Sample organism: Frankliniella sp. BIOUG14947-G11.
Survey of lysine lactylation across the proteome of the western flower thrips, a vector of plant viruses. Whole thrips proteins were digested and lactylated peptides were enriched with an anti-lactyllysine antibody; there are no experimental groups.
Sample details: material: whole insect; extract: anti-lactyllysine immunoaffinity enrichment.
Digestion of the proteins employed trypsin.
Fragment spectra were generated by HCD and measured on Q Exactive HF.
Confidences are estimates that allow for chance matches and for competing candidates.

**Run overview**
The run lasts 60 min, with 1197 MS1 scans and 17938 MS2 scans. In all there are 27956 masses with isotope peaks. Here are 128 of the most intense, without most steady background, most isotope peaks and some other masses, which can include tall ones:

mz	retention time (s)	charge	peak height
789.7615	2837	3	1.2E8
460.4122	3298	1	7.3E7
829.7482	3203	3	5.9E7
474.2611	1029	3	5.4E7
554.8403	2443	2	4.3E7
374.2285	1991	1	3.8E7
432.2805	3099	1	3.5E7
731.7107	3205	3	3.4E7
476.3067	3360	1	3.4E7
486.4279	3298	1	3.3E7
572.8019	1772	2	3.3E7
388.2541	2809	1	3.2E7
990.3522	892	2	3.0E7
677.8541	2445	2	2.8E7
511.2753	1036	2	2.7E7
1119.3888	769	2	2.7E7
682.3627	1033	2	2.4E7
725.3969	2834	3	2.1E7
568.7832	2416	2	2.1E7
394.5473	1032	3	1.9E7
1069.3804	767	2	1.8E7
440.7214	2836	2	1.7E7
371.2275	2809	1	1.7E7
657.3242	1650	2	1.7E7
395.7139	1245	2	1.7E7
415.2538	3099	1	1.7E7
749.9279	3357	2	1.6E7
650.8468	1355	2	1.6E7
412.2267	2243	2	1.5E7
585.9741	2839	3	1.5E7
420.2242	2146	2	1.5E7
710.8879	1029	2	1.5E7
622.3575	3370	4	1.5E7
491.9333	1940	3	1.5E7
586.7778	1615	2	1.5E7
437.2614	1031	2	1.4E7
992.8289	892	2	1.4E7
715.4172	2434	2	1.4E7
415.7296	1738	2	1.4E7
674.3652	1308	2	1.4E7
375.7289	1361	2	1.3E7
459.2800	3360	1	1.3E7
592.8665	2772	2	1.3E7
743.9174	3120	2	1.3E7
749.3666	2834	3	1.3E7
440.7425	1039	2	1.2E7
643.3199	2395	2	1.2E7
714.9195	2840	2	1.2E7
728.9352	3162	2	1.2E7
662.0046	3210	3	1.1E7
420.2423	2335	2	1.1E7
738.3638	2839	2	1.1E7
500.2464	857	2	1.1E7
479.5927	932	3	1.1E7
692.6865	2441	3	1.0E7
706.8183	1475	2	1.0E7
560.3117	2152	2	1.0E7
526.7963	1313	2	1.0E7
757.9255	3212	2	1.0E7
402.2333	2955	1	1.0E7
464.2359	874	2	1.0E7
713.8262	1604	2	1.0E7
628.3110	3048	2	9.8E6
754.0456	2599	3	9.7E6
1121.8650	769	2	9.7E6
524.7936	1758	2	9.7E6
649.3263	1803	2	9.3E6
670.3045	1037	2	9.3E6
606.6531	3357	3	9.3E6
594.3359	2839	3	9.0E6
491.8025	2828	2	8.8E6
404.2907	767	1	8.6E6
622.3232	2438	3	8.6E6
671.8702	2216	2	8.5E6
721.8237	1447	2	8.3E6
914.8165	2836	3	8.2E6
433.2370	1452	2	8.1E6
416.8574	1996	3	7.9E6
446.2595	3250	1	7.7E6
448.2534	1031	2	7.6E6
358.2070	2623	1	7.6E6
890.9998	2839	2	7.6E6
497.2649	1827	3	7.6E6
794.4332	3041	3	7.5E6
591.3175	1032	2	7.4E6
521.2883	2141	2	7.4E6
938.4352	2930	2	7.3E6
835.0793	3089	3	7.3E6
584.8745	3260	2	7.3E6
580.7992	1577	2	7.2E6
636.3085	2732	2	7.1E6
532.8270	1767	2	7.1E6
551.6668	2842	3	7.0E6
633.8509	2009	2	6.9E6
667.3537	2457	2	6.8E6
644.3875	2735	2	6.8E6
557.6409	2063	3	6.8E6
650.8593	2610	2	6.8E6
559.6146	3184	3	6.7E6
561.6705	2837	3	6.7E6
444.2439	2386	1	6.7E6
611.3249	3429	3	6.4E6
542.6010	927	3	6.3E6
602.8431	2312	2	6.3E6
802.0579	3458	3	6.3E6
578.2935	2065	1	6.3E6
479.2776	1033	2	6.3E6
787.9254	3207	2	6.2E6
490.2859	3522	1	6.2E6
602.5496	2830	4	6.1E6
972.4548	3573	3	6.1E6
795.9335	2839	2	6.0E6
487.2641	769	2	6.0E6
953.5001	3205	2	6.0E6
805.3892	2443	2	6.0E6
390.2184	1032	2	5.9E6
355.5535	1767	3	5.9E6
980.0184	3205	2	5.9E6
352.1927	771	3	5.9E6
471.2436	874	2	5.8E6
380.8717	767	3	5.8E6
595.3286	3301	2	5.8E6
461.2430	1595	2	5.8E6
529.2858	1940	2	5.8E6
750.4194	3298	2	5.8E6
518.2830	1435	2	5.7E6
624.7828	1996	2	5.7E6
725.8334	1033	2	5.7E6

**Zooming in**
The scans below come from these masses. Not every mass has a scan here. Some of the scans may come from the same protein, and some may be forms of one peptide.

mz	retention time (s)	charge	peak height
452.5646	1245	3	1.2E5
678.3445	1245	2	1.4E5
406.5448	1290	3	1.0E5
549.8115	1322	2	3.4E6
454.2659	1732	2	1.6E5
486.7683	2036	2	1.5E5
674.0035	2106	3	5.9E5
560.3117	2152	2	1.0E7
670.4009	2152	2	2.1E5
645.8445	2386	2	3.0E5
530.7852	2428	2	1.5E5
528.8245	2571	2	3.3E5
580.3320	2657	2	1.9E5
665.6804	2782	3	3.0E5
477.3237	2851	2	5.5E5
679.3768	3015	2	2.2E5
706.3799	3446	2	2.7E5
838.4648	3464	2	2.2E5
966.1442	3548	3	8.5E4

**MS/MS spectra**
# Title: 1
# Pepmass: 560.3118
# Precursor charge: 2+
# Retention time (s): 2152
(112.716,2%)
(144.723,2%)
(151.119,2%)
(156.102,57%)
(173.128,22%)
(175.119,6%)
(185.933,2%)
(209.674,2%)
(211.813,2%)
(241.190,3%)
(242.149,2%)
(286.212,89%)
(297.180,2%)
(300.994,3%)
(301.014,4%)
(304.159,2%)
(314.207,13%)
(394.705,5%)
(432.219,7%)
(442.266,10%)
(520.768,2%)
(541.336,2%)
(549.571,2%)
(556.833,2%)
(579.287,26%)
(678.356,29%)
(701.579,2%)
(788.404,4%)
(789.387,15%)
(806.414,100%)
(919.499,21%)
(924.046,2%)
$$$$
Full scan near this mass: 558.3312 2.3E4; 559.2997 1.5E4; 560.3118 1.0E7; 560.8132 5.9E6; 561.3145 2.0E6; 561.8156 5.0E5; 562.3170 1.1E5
Annotation: a1 at 173.13; y1 at 175.12; int. IQ at 242.15; a2 at 286.21; b2-NH3 at 297.18; y2 at 304.16; b2 at 314.21; y6-H2O++ at 394.71; y3 at 432.22; b3 at 442.27; b4 at 541.34; y4 at 579.29; y5 at 678.36; y6-H2O at 788.40; y6-NH3 at 789.39; y6 at 806.41; y7 at 919.50
Candidates:
* K(lac)IQVFQER, probable, 90%
Source protein: Glyceraldehyde-3-phosphate dehydrogenase (LOC113206897, A0A6J1SCP8, Frankliniella occidentalis)

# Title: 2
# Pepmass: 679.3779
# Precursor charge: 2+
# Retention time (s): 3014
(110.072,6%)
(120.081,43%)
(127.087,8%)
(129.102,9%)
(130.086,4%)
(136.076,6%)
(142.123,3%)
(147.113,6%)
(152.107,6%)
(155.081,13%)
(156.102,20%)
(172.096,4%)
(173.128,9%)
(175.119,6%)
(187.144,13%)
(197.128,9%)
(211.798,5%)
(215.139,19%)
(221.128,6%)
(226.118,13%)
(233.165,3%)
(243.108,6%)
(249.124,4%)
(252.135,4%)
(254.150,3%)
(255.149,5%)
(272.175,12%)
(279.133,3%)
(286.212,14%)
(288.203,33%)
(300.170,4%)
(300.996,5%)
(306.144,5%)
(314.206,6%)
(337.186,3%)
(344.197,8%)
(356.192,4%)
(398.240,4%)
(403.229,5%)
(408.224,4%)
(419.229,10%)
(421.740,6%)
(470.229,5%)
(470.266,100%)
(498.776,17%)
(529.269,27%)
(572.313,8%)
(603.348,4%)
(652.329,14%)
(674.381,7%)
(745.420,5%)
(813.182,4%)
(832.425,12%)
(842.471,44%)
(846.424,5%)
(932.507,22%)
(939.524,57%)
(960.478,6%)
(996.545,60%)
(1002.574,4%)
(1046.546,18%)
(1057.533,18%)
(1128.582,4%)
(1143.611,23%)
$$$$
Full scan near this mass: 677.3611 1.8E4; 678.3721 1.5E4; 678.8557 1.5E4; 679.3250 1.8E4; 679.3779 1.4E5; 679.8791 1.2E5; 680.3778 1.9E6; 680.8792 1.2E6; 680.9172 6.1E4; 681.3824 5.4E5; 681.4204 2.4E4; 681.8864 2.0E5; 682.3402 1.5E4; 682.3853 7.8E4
Annotation: imm. F at 120.08; int. GP-CO at 127.09; int. GP at 155.08; y1 at 175.12; a2 at 187.14; b2-H2O at 197.13; b2 at 215.14; int. TF-CO at 221.13; int. TF at 249.12; int. GPP at 252.14; y2 at 288.20; int. TFG at 306.14; int. PPAA at 337.19; b3-H2O at 344.20; y3 at 403.23; b4 at 419.23; y7++ at 421.74; y8++ at 470.27; y9++ at 498.78; y10++ at 572.31; y4 at 603.35; int. PPAAK(lac)D at 652.33; y5 at 674.38; y6 at 745.42; y7 at 842.47; y8 at 939.52; y9 at 996.55; y10 at 1143.61
Candidates:
* LTFGPPAAK(lac)DLR, probable, 90%
Source protein: Delta-1-pyrroline-5-carboxylate synthase (LOC113217263, A0A9C6UC60, Frankliniella occidentalis)

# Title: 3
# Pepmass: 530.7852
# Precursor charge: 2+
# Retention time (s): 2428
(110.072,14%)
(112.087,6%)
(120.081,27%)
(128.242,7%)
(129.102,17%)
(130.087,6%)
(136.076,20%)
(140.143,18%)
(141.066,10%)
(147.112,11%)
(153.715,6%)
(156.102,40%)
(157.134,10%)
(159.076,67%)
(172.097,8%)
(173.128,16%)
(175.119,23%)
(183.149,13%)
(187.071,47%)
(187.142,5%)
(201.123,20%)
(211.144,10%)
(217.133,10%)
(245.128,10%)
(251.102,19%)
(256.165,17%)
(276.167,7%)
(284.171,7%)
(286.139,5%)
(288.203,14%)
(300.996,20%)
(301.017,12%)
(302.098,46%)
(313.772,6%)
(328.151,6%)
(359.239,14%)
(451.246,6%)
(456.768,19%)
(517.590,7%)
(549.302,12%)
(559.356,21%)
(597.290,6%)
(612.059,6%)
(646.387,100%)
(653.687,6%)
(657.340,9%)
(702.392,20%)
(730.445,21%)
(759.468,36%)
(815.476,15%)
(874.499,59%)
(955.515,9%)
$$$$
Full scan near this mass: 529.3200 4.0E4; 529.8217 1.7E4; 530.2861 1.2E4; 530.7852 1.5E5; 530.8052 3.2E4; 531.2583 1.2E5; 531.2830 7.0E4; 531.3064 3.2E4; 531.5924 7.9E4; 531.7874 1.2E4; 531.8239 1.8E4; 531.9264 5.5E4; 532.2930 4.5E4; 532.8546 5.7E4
Annotation: imm. R-NH3 at 112.09; a2 at 159.08; int. LS-CO at 173.13; y1 at 175.12; b2 at 187.07; int. LS at 201.12; y2 at 288.20; b3 at 302.10; y3 at 359.24; y4 at 559.36; y5 at 646.39; y6 at 759.47; y7 at 874.50
Candidates:
* DADLSK(lac)ALR, probable, 90%
Source protein: Delta-1-pyrroline-5-carboxylate synthase (LOC113217263, A0A9C6UC60, Frankliniella occidentalis)

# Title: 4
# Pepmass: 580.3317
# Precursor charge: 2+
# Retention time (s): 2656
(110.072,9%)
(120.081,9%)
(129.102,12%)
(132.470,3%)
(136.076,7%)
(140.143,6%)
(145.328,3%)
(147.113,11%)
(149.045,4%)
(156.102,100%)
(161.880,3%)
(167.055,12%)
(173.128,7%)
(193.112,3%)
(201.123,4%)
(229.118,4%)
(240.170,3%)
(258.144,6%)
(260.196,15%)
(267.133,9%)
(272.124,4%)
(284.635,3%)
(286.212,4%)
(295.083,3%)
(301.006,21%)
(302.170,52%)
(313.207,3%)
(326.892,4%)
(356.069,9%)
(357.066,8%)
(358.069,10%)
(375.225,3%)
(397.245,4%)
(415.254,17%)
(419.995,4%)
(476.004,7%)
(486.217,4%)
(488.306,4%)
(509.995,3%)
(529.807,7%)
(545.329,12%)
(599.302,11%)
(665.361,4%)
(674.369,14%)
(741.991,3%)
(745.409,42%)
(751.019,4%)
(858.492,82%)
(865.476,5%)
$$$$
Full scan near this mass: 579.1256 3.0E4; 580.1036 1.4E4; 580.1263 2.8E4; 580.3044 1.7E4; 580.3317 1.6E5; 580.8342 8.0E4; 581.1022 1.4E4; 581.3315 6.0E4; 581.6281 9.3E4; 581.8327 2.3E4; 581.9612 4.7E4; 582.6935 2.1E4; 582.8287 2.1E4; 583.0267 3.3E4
Annotation: y1-H2O at 129.10; y1 at 147.11; int. LD-CO at 201.12; int. LD at 229.12; y2 at 260.20; b2 at 302.17; y3 at 375.23; b3-H2O at 397.25; b3 at 415.25; y4 at 488.31; y9++ at 529.81; y5 at 545.33; y6 at 674.37; y7 at 745.41; y8 at 858.49
Candidates:
* TK(lac)LAEGLDLK, probable, 90%
Source protein: Delta-1-pyrroline-5-carboxylate synthase (LOC113217263, A0A9C6UC60, Frankliniella occidentalis)

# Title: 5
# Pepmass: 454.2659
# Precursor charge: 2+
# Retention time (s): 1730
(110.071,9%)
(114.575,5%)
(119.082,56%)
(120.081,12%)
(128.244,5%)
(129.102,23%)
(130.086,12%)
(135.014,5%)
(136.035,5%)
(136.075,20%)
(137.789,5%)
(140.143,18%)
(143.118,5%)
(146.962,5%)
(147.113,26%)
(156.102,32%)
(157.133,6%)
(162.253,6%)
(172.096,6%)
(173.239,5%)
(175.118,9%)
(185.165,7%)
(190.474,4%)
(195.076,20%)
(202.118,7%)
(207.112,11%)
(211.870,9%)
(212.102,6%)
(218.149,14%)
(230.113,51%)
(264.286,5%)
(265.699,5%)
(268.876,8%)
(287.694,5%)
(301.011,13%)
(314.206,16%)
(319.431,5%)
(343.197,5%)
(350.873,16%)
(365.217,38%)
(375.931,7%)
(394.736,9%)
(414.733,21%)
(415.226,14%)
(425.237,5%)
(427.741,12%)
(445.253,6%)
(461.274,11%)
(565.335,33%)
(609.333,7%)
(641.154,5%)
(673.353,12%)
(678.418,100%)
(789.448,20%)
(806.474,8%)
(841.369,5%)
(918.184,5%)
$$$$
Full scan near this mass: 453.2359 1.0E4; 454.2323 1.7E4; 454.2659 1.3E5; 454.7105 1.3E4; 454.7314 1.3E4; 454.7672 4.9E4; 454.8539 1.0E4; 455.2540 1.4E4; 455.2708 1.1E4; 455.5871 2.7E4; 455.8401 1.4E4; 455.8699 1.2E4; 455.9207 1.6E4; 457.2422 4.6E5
Annotation: imm. F at 120.08; y1-H2O at 129.10; y1-NH3 at 130.09; y1 at 147.11; a2 at 202.12; b2-H2O at 212.10; y2 at 218.15; b2 at 230.11; int. LK(lac) at 314.21; b3 at 343.20; y3 at 365.22; int. LK(lac)F at 461.27; y4 at 565.34; b5-NH3 at 673.35; y5 at 678.42; y6-NH3 at 789.45; y6 at 806.47
Candidates:
* TQLK(lac)FAK, probable, 90%
Source protein: Delta-1-pyrroline-5-carboxylate synthase (LOC113217263, A0A9C6UC60, Frankliniella occidentalis)

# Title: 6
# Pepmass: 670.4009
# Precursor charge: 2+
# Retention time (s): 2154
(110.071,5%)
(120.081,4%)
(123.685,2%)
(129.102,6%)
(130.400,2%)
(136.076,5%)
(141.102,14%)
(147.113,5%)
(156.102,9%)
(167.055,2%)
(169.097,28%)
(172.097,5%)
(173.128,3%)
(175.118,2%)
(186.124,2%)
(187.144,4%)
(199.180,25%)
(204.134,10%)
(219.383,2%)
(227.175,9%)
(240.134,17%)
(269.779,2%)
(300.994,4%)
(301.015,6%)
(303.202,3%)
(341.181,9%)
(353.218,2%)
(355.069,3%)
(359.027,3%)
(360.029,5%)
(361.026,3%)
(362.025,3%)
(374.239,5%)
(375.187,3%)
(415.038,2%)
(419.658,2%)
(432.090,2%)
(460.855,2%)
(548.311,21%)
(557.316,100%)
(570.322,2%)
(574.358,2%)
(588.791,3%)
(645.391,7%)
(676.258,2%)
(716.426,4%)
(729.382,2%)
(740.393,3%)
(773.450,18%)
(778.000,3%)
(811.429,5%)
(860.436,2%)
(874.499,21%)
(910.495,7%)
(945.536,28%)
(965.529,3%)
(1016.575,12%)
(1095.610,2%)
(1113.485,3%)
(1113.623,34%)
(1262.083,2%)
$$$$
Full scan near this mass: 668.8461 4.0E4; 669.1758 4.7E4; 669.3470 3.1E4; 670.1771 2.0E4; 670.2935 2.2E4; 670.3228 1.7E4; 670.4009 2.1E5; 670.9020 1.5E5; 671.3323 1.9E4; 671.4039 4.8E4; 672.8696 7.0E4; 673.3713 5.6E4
Annotation: y1-H2O at 129.10; int. PA-CO at 141.10; y1 at 147.11; int. PA at 169.10; y2-H2O at 186.12; a2 at 199.18; y2 at 204.13; b2 at 227.18; int. PAA at 240.13; y3 at 303.20; int. PAAT at 341.18; int. IPAA at 353.22; y4 at 374.24; y12-H2O++ at 548.31; y12++ at 557.32; y5 at 574.36; y6 at 645.39; y7 at 716.43; y8 at 773.45; y9 at 874.50; y10 at 945.54; y11 at 1016.58; y12-H2O at 1095.61; y12 at 1113.62
Candidates:
* IIPAATGAAK(lac)AVGK, probable, 90%
Source protein: Glyceraldehyde-3-phosphate dehydrogenase (LOC113206897, A0A6J1SCP8, Frankliniella occidentalis)

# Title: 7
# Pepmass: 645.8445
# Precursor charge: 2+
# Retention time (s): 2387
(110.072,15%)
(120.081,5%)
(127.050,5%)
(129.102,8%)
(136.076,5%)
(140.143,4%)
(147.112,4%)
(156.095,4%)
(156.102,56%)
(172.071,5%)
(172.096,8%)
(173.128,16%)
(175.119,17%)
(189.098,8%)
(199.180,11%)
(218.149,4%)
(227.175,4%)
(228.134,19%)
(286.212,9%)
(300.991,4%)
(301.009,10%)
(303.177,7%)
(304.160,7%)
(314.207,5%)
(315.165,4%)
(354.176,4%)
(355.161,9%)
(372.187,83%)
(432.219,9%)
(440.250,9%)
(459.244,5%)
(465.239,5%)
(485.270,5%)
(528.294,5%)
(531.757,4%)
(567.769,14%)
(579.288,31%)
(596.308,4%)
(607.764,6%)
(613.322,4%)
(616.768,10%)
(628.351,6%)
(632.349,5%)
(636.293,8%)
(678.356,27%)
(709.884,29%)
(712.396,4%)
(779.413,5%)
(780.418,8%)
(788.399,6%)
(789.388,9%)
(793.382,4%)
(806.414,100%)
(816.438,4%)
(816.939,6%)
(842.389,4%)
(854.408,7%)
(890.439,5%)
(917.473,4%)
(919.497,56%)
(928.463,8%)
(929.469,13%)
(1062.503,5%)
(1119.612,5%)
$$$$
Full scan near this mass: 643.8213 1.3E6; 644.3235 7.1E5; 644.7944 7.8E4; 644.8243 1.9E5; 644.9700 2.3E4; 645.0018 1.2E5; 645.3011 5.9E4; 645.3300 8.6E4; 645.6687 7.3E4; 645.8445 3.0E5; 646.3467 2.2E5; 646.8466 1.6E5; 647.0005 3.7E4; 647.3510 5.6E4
Relative to scan 1, the neutral mass is about 171.07 Da heavier. Recurring here: scan 1's y1, y2, y3, y4, y5, y6 and y7. Shifted by that mass: that scan's b2 to 485.27 (b4 here), b4 to 712.40 (b6 here).
Annotation: imm. F at 120.08; b2 at 172.07; y1 at 175.12; int. QV at 228.13; int. K(lac)I-CO at 286.21; y2 at 304.16; int. K(lac)I at 314.21; int. NK(lac) at 315.17; b3-H2O at 354.18; b3-NH3 at 355.16; b3 at 372.19; y3 at 432.22; b4 at 485.27; y4 at 579.29; b5-NH3 at 596.31; y5 at 678.36; b6 at 712.40; y6-H2O at 788.40; y6-NH3 at 789.39; y6 at 806.41; y7 at 919.50; y8 at 1119.61
Candidates:
* GNK(lac)IQVFQER, probable, 90%
Source protein: Glyceraldehyde-3-phosphate dehydrogenase (LOC113206897, A0A6J1SCP8, Frankliniella occidentalis)

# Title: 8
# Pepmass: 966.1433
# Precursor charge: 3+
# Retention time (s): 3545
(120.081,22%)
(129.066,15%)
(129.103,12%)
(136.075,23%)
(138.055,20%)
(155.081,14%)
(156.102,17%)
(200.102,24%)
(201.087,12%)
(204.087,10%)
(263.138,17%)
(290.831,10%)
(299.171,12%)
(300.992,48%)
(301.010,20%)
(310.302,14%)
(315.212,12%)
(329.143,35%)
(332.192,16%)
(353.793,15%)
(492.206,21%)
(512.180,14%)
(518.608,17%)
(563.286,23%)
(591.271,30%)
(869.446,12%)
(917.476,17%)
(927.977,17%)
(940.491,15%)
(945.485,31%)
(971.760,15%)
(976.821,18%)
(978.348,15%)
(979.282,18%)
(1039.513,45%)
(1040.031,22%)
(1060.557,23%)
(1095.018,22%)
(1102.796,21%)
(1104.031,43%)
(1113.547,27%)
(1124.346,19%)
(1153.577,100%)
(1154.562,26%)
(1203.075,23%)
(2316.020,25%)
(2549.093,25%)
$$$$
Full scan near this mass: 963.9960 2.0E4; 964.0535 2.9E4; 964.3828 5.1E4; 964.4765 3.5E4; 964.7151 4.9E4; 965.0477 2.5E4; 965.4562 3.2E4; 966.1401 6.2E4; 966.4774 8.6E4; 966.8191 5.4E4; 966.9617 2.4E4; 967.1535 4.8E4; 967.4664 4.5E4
Annotation: imm. F at 120.08; b2 at 129.07; y1-H2O at 129.10; imm. Y at 136.08; b3 at 200.10; int. AE at 201.09; int. YV at 263.14; b4 at 329.14; y4 at 332.19; b5 at 492.21; b6 at 591.27; y9 at 869.45; y10 at 940.49; y18++ at 945.49; y20++ at 1039.51; y21-H2O++ at 1095.02; y21++ at 1104.03; y22++ at 1153.58
Candidates:
* AGAEYVVESTGVFTTTEK(hib)ASAHLEGGAK, unlikely, 35%
* something unlisted, likely, 65%
Source protein: Glyceraldehyde-3-phosphate dehydrogenase (LOC113206897, A0A6J1SCP8, Frankliniella occidentalis), if the peptide is right

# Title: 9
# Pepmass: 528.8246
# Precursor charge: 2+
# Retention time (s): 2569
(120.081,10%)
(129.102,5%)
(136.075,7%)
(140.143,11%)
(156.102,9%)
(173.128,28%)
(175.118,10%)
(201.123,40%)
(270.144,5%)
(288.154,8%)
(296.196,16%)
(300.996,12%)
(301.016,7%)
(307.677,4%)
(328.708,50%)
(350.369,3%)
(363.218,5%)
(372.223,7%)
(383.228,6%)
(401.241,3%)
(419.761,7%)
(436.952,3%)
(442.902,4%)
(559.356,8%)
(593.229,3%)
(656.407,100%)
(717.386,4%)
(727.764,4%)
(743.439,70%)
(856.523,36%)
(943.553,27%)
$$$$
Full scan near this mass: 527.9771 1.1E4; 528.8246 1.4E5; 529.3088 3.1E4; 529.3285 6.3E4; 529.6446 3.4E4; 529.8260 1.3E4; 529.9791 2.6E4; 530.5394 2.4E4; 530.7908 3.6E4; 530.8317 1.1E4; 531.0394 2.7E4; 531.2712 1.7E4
Annotation: a2 at 173.13; y1 at 175.12; b2 at 201.12; int. SLS-H2O at 270.14; int. SLS at 288.15; b3-H2O at 296.20; y5++ at 328.71; y6-H2O++ at 363.22; y6++ at 372.22; b4-H2O at 383.23; b4 at 401.24; y7-H2O++ at 419.76; y4 at 559.36; y5 at 656.41; y6 at 743.44; y7 at 856.52; y8 at 943.55
Candidates:
* LSLSPAK(lac)LR, probable, 90%
Source protein: Delta-1-pyrroline-5-carboxylate synthase (LOC113217263, A0A9C6UC60, Frankliniella occidentalis)

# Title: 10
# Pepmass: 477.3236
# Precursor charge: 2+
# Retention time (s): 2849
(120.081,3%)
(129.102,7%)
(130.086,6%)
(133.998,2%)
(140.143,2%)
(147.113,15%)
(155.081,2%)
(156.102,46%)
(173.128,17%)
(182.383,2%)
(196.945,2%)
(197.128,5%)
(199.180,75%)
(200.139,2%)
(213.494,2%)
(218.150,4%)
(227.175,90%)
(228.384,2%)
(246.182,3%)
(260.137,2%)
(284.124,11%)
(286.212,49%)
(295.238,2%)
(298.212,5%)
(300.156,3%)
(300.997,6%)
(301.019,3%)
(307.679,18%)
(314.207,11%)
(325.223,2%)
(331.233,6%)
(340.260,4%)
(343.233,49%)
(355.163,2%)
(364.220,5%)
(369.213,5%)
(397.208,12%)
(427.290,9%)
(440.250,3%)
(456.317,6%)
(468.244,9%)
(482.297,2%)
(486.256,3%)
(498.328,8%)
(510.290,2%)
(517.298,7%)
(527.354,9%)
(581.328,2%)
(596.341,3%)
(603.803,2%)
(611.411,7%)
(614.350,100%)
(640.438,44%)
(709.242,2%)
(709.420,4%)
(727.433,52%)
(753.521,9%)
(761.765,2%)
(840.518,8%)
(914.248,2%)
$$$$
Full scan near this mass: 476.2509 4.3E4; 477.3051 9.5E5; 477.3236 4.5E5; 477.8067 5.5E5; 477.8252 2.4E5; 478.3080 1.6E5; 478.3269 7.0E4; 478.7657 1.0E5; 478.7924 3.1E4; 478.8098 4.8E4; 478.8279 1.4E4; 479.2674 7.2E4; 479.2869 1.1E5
Annotation: y1-H2O at 129.10; y1-NH3 at 130.09; y1 at 147.11; a1 at 173.13; y2 at 246.18; a2 at 286.21; int. LLA at 298.21; b2 at 314.21; y3-H2O at 325.22; y3 at 343.23; b3 at 427.29; y4 at 456.32; b4 at 498.33; y5 at 527.35; b5 at 611.41; y6 at 640.44; y7 at 753.52
Candidates:
* K(lac)LLAIPVK, probable, 90%
Source protein: Insulin-degrading enzyme (LOC113210134, A0A6J1SSA9, Frankliniella occidentalis)

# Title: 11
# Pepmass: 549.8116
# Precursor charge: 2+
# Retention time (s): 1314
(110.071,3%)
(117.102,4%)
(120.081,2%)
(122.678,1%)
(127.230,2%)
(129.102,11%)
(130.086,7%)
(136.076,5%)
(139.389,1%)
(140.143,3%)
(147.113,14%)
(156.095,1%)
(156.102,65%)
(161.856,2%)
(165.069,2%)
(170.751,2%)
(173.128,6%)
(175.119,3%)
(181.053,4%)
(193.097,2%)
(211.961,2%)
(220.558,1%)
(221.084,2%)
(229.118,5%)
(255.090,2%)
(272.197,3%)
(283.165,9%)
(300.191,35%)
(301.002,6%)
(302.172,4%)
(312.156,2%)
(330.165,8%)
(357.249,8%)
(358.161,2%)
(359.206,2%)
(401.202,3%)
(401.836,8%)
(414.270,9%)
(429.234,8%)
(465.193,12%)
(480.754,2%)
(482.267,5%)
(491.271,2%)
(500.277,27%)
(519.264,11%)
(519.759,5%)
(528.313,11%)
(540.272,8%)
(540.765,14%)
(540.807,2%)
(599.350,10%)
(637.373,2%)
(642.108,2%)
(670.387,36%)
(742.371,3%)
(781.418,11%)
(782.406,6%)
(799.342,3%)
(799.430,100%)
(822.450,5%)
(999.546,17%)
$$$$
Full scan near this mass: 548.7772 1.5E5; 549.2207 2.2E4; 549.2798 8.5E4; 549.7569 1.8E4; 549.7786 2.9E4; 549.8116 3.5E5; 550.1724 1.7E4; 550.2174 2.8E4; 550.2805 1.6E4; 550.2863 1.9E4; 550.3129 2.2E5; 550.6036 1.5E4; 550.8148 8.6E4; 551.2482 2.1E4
Annotation: y1-H2O at 129.10; y1-NH3 at 130.09; y1 at 147.11; a2 at 272.20; b2-NH3 at 283.17; b2 at 300.19; int. K(lac)E-CO at 302.17; int. K(lac)E-H2O at 312.16; int. K(lac)E at 330.17; y3 at 357.25; int. K(lac)EA at 401.20; y4 at 414.27; b3 at 429.23; y9-H2O++ at 491.27; y5 at 528.31; precursor-H2O++ at 540.81; y6 at 599.35; y7 at 670.39; b7 at 742.37; y8-H2O at 781.42; y8-NH3 at 782.41; y8 at 799.43; y9 at 999.55
Candidates:
* VK(lac)EAANGPLK, probable, 90%
Source protein: Glyceraldehyde-3-phosphate dehydrogenase (LOC113206897, A0A6J1SCP8, Frankliniella occidentalis)

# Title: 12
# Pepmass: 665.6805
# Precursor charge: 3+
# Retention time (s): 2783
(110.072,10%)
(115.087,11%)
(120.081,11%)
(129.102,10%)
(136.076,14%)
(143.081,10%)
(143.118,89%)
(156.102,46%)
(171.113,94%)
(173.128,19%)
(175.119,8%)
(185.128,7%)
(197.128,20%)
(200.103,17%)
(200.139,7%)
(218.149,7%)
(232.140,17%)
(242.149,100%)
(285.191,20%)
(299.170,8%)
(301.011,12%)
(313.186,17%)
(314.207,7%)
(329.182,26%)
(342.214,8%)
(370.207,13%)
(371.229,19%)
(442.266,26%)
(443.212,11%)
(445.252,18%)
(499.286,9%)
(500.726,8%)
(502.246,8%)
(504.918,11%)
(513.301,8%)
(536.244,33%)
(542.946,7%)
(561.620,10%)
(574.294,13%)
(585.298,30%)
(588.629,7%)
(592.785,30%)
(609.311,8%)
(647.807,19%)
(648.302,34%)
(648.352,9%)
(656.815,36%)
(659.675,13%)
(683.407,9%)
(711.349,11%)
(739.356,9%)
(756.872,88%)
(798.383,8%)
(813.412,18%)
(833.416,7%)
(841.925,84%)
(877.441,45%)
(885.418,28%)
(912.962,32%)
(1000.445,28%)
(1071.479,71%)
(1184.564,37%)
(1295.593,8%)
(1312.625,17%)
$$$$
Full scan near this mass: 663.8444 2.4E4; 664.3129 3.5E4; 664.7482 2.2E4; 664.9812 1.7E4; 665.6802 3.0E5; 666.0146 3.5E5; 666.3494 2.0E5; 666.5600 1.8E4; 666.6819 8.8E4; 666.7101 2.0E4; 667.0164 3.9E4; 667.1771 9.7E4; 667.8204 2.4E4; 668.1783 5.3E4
Annotation: imm. H at 110.07; int. AA-CO at 115.09; int. AA at 143.08; a2 at 143.12; b2 at 171.11; y1 at 175.12; int. LA at 185.13; int. AAG at 200.10; y2 at 232.14; b3 at 242.15; a4 at 285.19; b4 at 313.19; int. LK(lac) at 314.21; int. K(lac)Q at 329.18; a5 at 342.21; b5 at 370.21; int. GLK(lac) at 371.23; int. LK(lac)Q at 442.27; y8++ at 443.21; y4 at 445.25; int. GLK(lac)Q at 499.29; y9++ at 500.73; int. K(lac)QIA at 513.30; y10++ at 536.24; y5 at 574.29; y16+++ at 585.30; y11++ at 592.79; y12-H2O++ at 647.81; y12-NH3++ at 648.30; y12++ at 656.82; precursor-H2O+++ at 659.68; b7 at 683.41; y6 at 711.35; y13++ at 756.87; y7 at 798.38; y14++ at 813.41; y15-NH3++ at 833.42; y15++ at 841.93; y16++ at 877.44; y8 at 885.42; y17++ at 912.96; y9 at 1000.45; y10 at 1071.48; y11 at 1184.56; y12-NH3 at 1295.59; y12 at 1312.63
Candidates:
* GLAAGLK(lac)QIADSSHENVGR, probable, 90%
Source protein: Delta-1-pyrroline-5-carboxylate synthase (LOC113217263, A0A9C6UC60, Frankliniella occidentalis)

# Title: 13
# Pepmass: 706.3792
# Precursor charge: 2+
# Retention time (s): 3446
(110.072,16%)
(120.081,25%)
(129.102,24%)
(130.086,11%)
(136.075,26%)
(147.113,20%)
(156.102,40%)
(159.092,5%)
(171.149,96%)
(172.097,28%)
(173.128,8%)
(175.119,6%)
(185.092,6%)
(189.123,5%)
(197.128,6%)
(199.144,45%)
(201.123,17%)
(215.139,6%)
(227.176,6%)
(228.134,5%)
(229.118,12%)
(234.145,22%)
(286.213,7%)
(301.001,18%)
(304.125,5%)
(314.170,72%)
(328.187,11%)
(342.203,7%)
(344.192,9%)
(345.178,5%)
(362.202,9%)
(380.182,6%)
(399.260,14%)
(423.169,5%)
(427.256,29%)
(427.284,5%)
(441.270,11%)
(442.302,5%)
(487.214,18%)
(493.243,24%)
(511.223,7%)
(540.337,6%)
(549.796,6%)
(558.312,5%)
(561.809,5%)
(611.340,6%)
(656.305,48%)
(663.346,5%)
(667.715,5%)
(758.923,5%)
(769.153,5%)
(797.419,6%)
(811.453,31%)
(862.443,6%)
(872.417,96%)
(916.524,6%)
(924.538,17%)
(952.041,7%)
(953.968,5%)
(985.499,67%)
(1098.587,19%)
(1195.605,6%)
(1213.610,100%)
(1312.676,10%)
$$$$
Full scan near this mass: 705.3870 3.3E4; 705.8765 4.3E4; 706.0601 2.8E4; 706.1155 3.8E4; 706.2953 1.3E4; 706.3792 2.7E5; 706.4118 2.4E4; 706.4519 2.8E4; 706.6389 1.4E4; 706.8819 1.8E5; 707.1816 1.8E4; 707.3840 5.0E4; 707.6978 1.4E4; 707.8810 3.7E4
Annotation: y1-H2O at 129.10; y1-NH3 at 130.09; imm. Y at 136.08; y1 at 147.11; a2 at 171.15; b2 at 199.14; int. DL-CO at 201.12; int. LI at 227.18; int. DL at 229.12; y2 at 234.15; b3 at 314.17; int. VDL at 328.19; int. DLI at 342.20; y3-H2O at 344.19; y3-NH3 at 345.18; y3 at 362.20; a4 at 399.26; b4 at 427.26; int. VDLI at 441.27; int. K(lac)YM(ox) at 511.22; b5 at 540.34; y8++ at 549.80; y6 at 872.42; y7 at 985.50; y8 at 1098.59; y9-H2O at 1195.61; y9 at 1213.61; y10 at 1312.68
Candidates:
* VVDLIK(lac)YM(ox)QSK, probable, 90%
Source protein: Glyceraldehyde-3-phosphate dehydrogenase (LOC113206897, A0A6J1SCP8, Frankliniella occidentalis)

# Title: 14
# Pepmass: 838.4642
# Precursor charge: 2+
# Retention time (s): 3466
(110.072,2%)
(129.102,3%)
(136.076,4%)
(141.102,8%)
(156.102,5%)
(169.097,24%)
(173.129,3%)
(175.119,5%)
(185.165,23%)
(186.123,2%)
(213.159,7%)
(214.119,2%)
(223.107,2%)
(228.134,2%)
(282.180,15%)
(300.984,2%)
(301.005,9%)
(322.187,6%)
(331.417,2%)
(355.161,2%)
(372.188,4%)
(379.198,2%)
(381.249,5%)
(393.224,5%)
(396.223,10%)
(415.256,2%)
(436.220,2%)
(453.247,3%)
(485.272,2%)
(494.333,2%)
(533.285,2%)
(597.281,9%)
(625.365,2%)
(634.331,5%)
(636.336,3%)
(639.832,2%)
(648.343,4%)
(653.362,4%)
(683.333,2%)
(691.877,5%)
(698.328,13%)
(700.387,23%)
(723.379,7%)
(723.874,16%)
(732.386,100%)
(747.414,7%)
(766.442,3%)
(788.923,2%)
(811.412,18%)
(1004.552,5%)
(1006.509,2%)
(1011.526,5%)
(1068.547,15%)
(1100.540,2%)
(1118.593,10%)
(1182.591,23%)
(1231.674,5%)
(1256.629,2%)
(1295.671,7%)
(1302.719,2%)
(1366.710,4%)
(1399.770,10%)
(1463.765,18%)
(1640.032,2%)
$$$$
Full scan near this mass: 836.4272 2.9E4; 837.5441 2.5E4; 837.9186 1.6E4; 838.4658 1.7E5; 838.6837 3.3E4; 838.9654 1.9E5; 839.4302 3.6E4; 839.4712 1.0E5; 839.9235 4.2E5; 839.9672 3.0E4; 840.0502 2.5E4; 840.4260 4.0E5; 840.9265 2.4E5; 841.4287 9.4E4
Annotation: int. PA-CO at 141.10; int. PA at 169.10; y1 at 175.12; a2 at 185.17; b2 at 213.16; int. LN at 228.13; int. IPA at 282.18; y2 at 322.19; int. NGK(lac) at 372.19; b4 at 381.25; y3 at 393.22; int. PALN at 396.22; int. K(lac)LT at 415.26; int. PALNG at 453.25; int. LNGK(lac) at 485.27; b5 at 494.33; y5-CH4SO at 533.29; y5 at 597.28; y6-CH4SO at 634.33; y11-NH3++ at 639.83; y11++ at 648.34; int. PALNGK(lac) at 653.36; y6 at 698.33; y13-CH4SO++ at 700.39; y13-H2O++ at 723.38; y13-NH3++ at 723.87; y13++ at 732.39; y7-CH4SO at 747.41; y14++ at 788.92; y7 at 811.41; y9-CH4SO at 1004.55; y8 at 1011.53; y9 at 1068.55; y10-CH4SO at 1118.59; y10 at 1182.59; y11-CH4SO at 1231.67; y11 at 1295.67; y12-CH4SO at 1302.72; y12 at 1366.71; y13-CH4SO at 1399.77; y13 at 1463.77
Candidates:
* VIPALNGK(lac)LTGM(ox)AFR, probable, 90%
Source protein: Glyceraldehyde-3-phosphate dehydrogenase (LOC113206897, A0A6J1SCP8, Frankliniella occidentalis)

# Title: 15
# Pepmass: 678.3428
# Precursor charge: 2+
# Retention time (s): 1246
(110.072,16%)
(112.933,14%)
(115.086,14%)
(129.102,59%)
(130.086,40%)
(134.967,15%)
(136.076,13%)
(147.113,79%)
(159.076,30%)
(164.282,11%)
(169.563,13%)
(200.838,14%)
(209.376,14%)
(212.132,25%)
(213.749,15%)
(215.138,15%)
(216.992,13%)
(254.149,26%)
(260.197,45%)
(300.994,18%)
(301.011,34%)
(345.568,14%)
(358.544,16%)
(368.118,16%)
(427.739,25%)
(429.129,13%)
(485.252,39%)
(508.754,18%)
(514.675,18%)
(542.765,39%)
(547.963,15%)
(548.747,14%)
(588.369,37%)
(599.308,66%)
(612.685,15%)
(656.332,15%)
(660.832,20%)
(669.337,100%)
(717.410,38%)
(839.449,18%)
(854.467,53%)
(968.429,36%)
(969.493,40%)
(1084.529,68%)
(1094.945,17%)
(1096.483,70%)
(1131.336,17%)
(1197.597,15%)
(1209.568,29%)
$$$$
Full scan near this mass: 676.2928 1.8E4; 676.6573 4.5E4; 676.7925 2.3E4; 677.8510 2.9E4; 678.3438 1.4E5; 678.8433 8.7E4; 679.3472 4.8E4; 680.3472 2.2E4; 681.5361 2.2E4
Annotation: imm. H at 110.07; y1-H2O at 129.10; y1-NH3 at 130.09; y1 at 147.11; b2 at 159.08; int. TI at 215.14; b3-H2O at 254.15; y2 at 260.20; int. DDH at 368.12; y6++ at 427.74; y7++ at 485.25; y8++ at 542.77; b9++ at 548.75; y4 at 588.37; y9++ at 599.31; precursor-H2O++ at 669.34; y5 at 717.41; y6 at 854.47; b8 at 968.43; y7 at 969.49; y8 at 1084.53; b9 at 1096.48; y9 at 1197.60; b10 at 1209.57
Candidates:
* GTIDDHEK(lac)QIK, probable, 90%
Source protein: Sorbitol dehydrogenase (LOC113212533, A0A6J1T8Q8, Frankliniella occidentalis)

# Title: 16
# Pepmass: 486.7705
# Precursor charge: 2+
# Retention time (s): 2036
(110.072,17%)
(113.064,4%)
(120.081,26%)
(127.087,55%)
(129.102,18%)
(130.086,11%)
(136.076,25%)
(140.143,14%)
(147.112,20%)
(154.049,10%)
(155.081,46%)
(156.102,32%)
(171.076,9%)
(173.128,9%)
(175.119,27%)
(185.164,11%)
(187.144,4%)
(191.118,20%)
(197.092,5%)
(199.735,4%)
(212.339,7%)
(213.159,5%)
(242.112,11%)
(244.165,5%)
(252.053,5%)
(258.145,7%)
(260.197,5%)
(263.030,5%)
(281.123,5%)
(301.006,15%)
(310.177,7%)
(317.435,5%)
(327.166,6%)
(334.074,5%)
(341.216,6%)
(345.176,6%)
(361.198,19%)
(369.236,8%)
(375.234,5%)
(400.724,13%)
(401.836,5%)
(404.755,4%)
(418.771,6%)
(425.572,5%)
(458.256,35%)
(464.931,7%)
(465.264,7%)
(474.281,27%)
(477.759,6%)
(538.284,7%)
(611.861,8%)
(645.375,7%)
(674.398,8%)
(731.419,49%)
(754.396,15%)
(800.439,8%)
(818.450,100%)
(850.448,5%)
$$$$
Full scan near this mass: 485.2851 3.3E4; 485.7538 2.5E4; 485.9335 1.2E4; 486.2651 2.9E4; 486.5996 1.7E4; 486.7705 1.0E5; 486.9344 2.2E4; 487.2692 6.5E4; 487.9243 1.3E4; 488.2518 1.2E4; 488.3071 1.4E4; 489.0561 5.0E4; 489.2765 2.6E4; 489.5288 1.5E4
Annotation: a2 at 127.09; b2 at 155.08; y1 at 175.12; b3 at 242.11; int. GK(lac) at 258.15; b4-H2O at 281.12; int. SGK(lac)-H2O at 327.17; int. SGK(lac) at 345.18; y2 at 361.20; y6-H2O++ at 400.72; y7++ at 458.26; y3 at 474.28; precursor-H2O++ at 477.76; y4 at 674.40; y5 at 731.42; y6-H2O at 800.44; y6 at 818.45
Candidates:
* GPSGK(lac)LWR, probable, 90%
Source protein: Glyceraldehyde-3-phosphate dehydrogenase (LOC113206897, A0A6J1SCP8, Frankliniella occidentalis)

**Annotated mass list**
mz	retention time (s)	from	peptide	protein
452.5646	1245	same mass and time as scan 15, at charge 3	GTIDDHEK(lac)QIK	Sorbitol dehydrogenase (A0A6J1T8Q8)
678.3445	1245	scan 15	GTIDDHEK(lac)QIK	Sorbitol dehydrogenase (A0A6J1T8Q8)
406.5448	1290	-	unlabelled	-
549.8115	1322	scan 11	VK(lac)EAANGPLK	Glyceraldehyde-3-phosphate dehydrogenase (A0A6J1SCP8)
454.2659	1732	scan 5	TQLK(lac)FAK	Delta-1-pyrroline-5-carboxylate synthase (A0A9C6UC60)
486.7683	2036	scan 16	GPSGK(lac)LWR	Glyceraldehyde-3-phosphate dehydrogenase (A0A6J1SCP8)
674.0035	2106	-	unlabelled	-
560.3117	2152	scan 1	K(lac)IQVFQER	Glyceraldehyde-3-phosphate dehydrogenase (A0A6J1SCP8)
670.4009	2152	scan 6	IIPAATGAAK(lac)AVGK	Glyceraldehyde-3-phosphate dehydrogenase (A0A6J1SCP8)
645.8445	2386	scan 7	GNK(lac)IQVFQER	Glyceraldehyde-3-phosphate dehydrogenase (A0A6J1SCP8)
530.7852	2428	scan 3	DADLSK(lac)ALR	Delta-1-pyrroline-5-carboxylate synthase (A0A9C6UC60)
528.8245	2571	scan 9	LSLSPAK(lac)LR	Delta-1-pyrroline-5-carboxylate synthase (A0A9C6UC60)
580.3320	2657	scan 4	TK(lac)LAEGLDLK	Delta-1-pyrroline-5-carboxylate synthase (A0A9C6UC60)
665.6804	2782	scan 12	GLAAGLK(lac)QIADSSHENVGR	Delta-1-pyrroline-5-carboxylate synthase (A0A9C6UC60)
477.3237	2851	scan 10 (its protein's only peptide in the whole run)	K(lac)LLAIPVK	Insulin-degrading enzyme (A0A6J1SSA9) (rests on one peptide)
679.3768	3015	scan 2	LTFGPPAAK(lac)DLR	Delta-1-pyrroline-5-carboxylate synthase (A0A9C6UC60)
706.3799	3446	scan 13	VVDLIK(lac)YM(ox)QSK	Glyceraldehyde-3-phosphate dehydrogenase (A0A6J1SCP8)
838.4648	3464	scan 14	VIPALNGK(lac)LTGM(ox)AFR	Glyceraldehyde-3-phosphate dehydrogenase (A0A6J1SCP8)
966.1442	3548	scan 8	AGAEYVVESTGVFTTTEK(hib)ASAHLEGGAK (only a guess)	Glyceraldehyde-3-phosphate dehydrogenase (A0A6J1SCP8), if the peptide is right

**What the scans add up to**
- Scans 1, 6, 7, 11, 13, 14 and 16: 7 peptides of Glyceraldehyde-3-phosphate dehydrogenase (LOC113206897, A0A6J1SCP8, Frankliniella occidentalis). These scans cover residues 68-77, 187-194, 203-231, 259-268 and 321-331 of its 332 residues. Scan 8 may belong here too.
- Scans 2, 3, 4, 5, 9 and 12: 6 peptides of Delta-1-pyrroline-5-carboxylate synthase (LOC113217263, A0A9C6UC60, Frankliniella occidentalis). These scans cover residues 59-65, 417-444, 449-458, 582-590 and 645-656 of its 781 residues.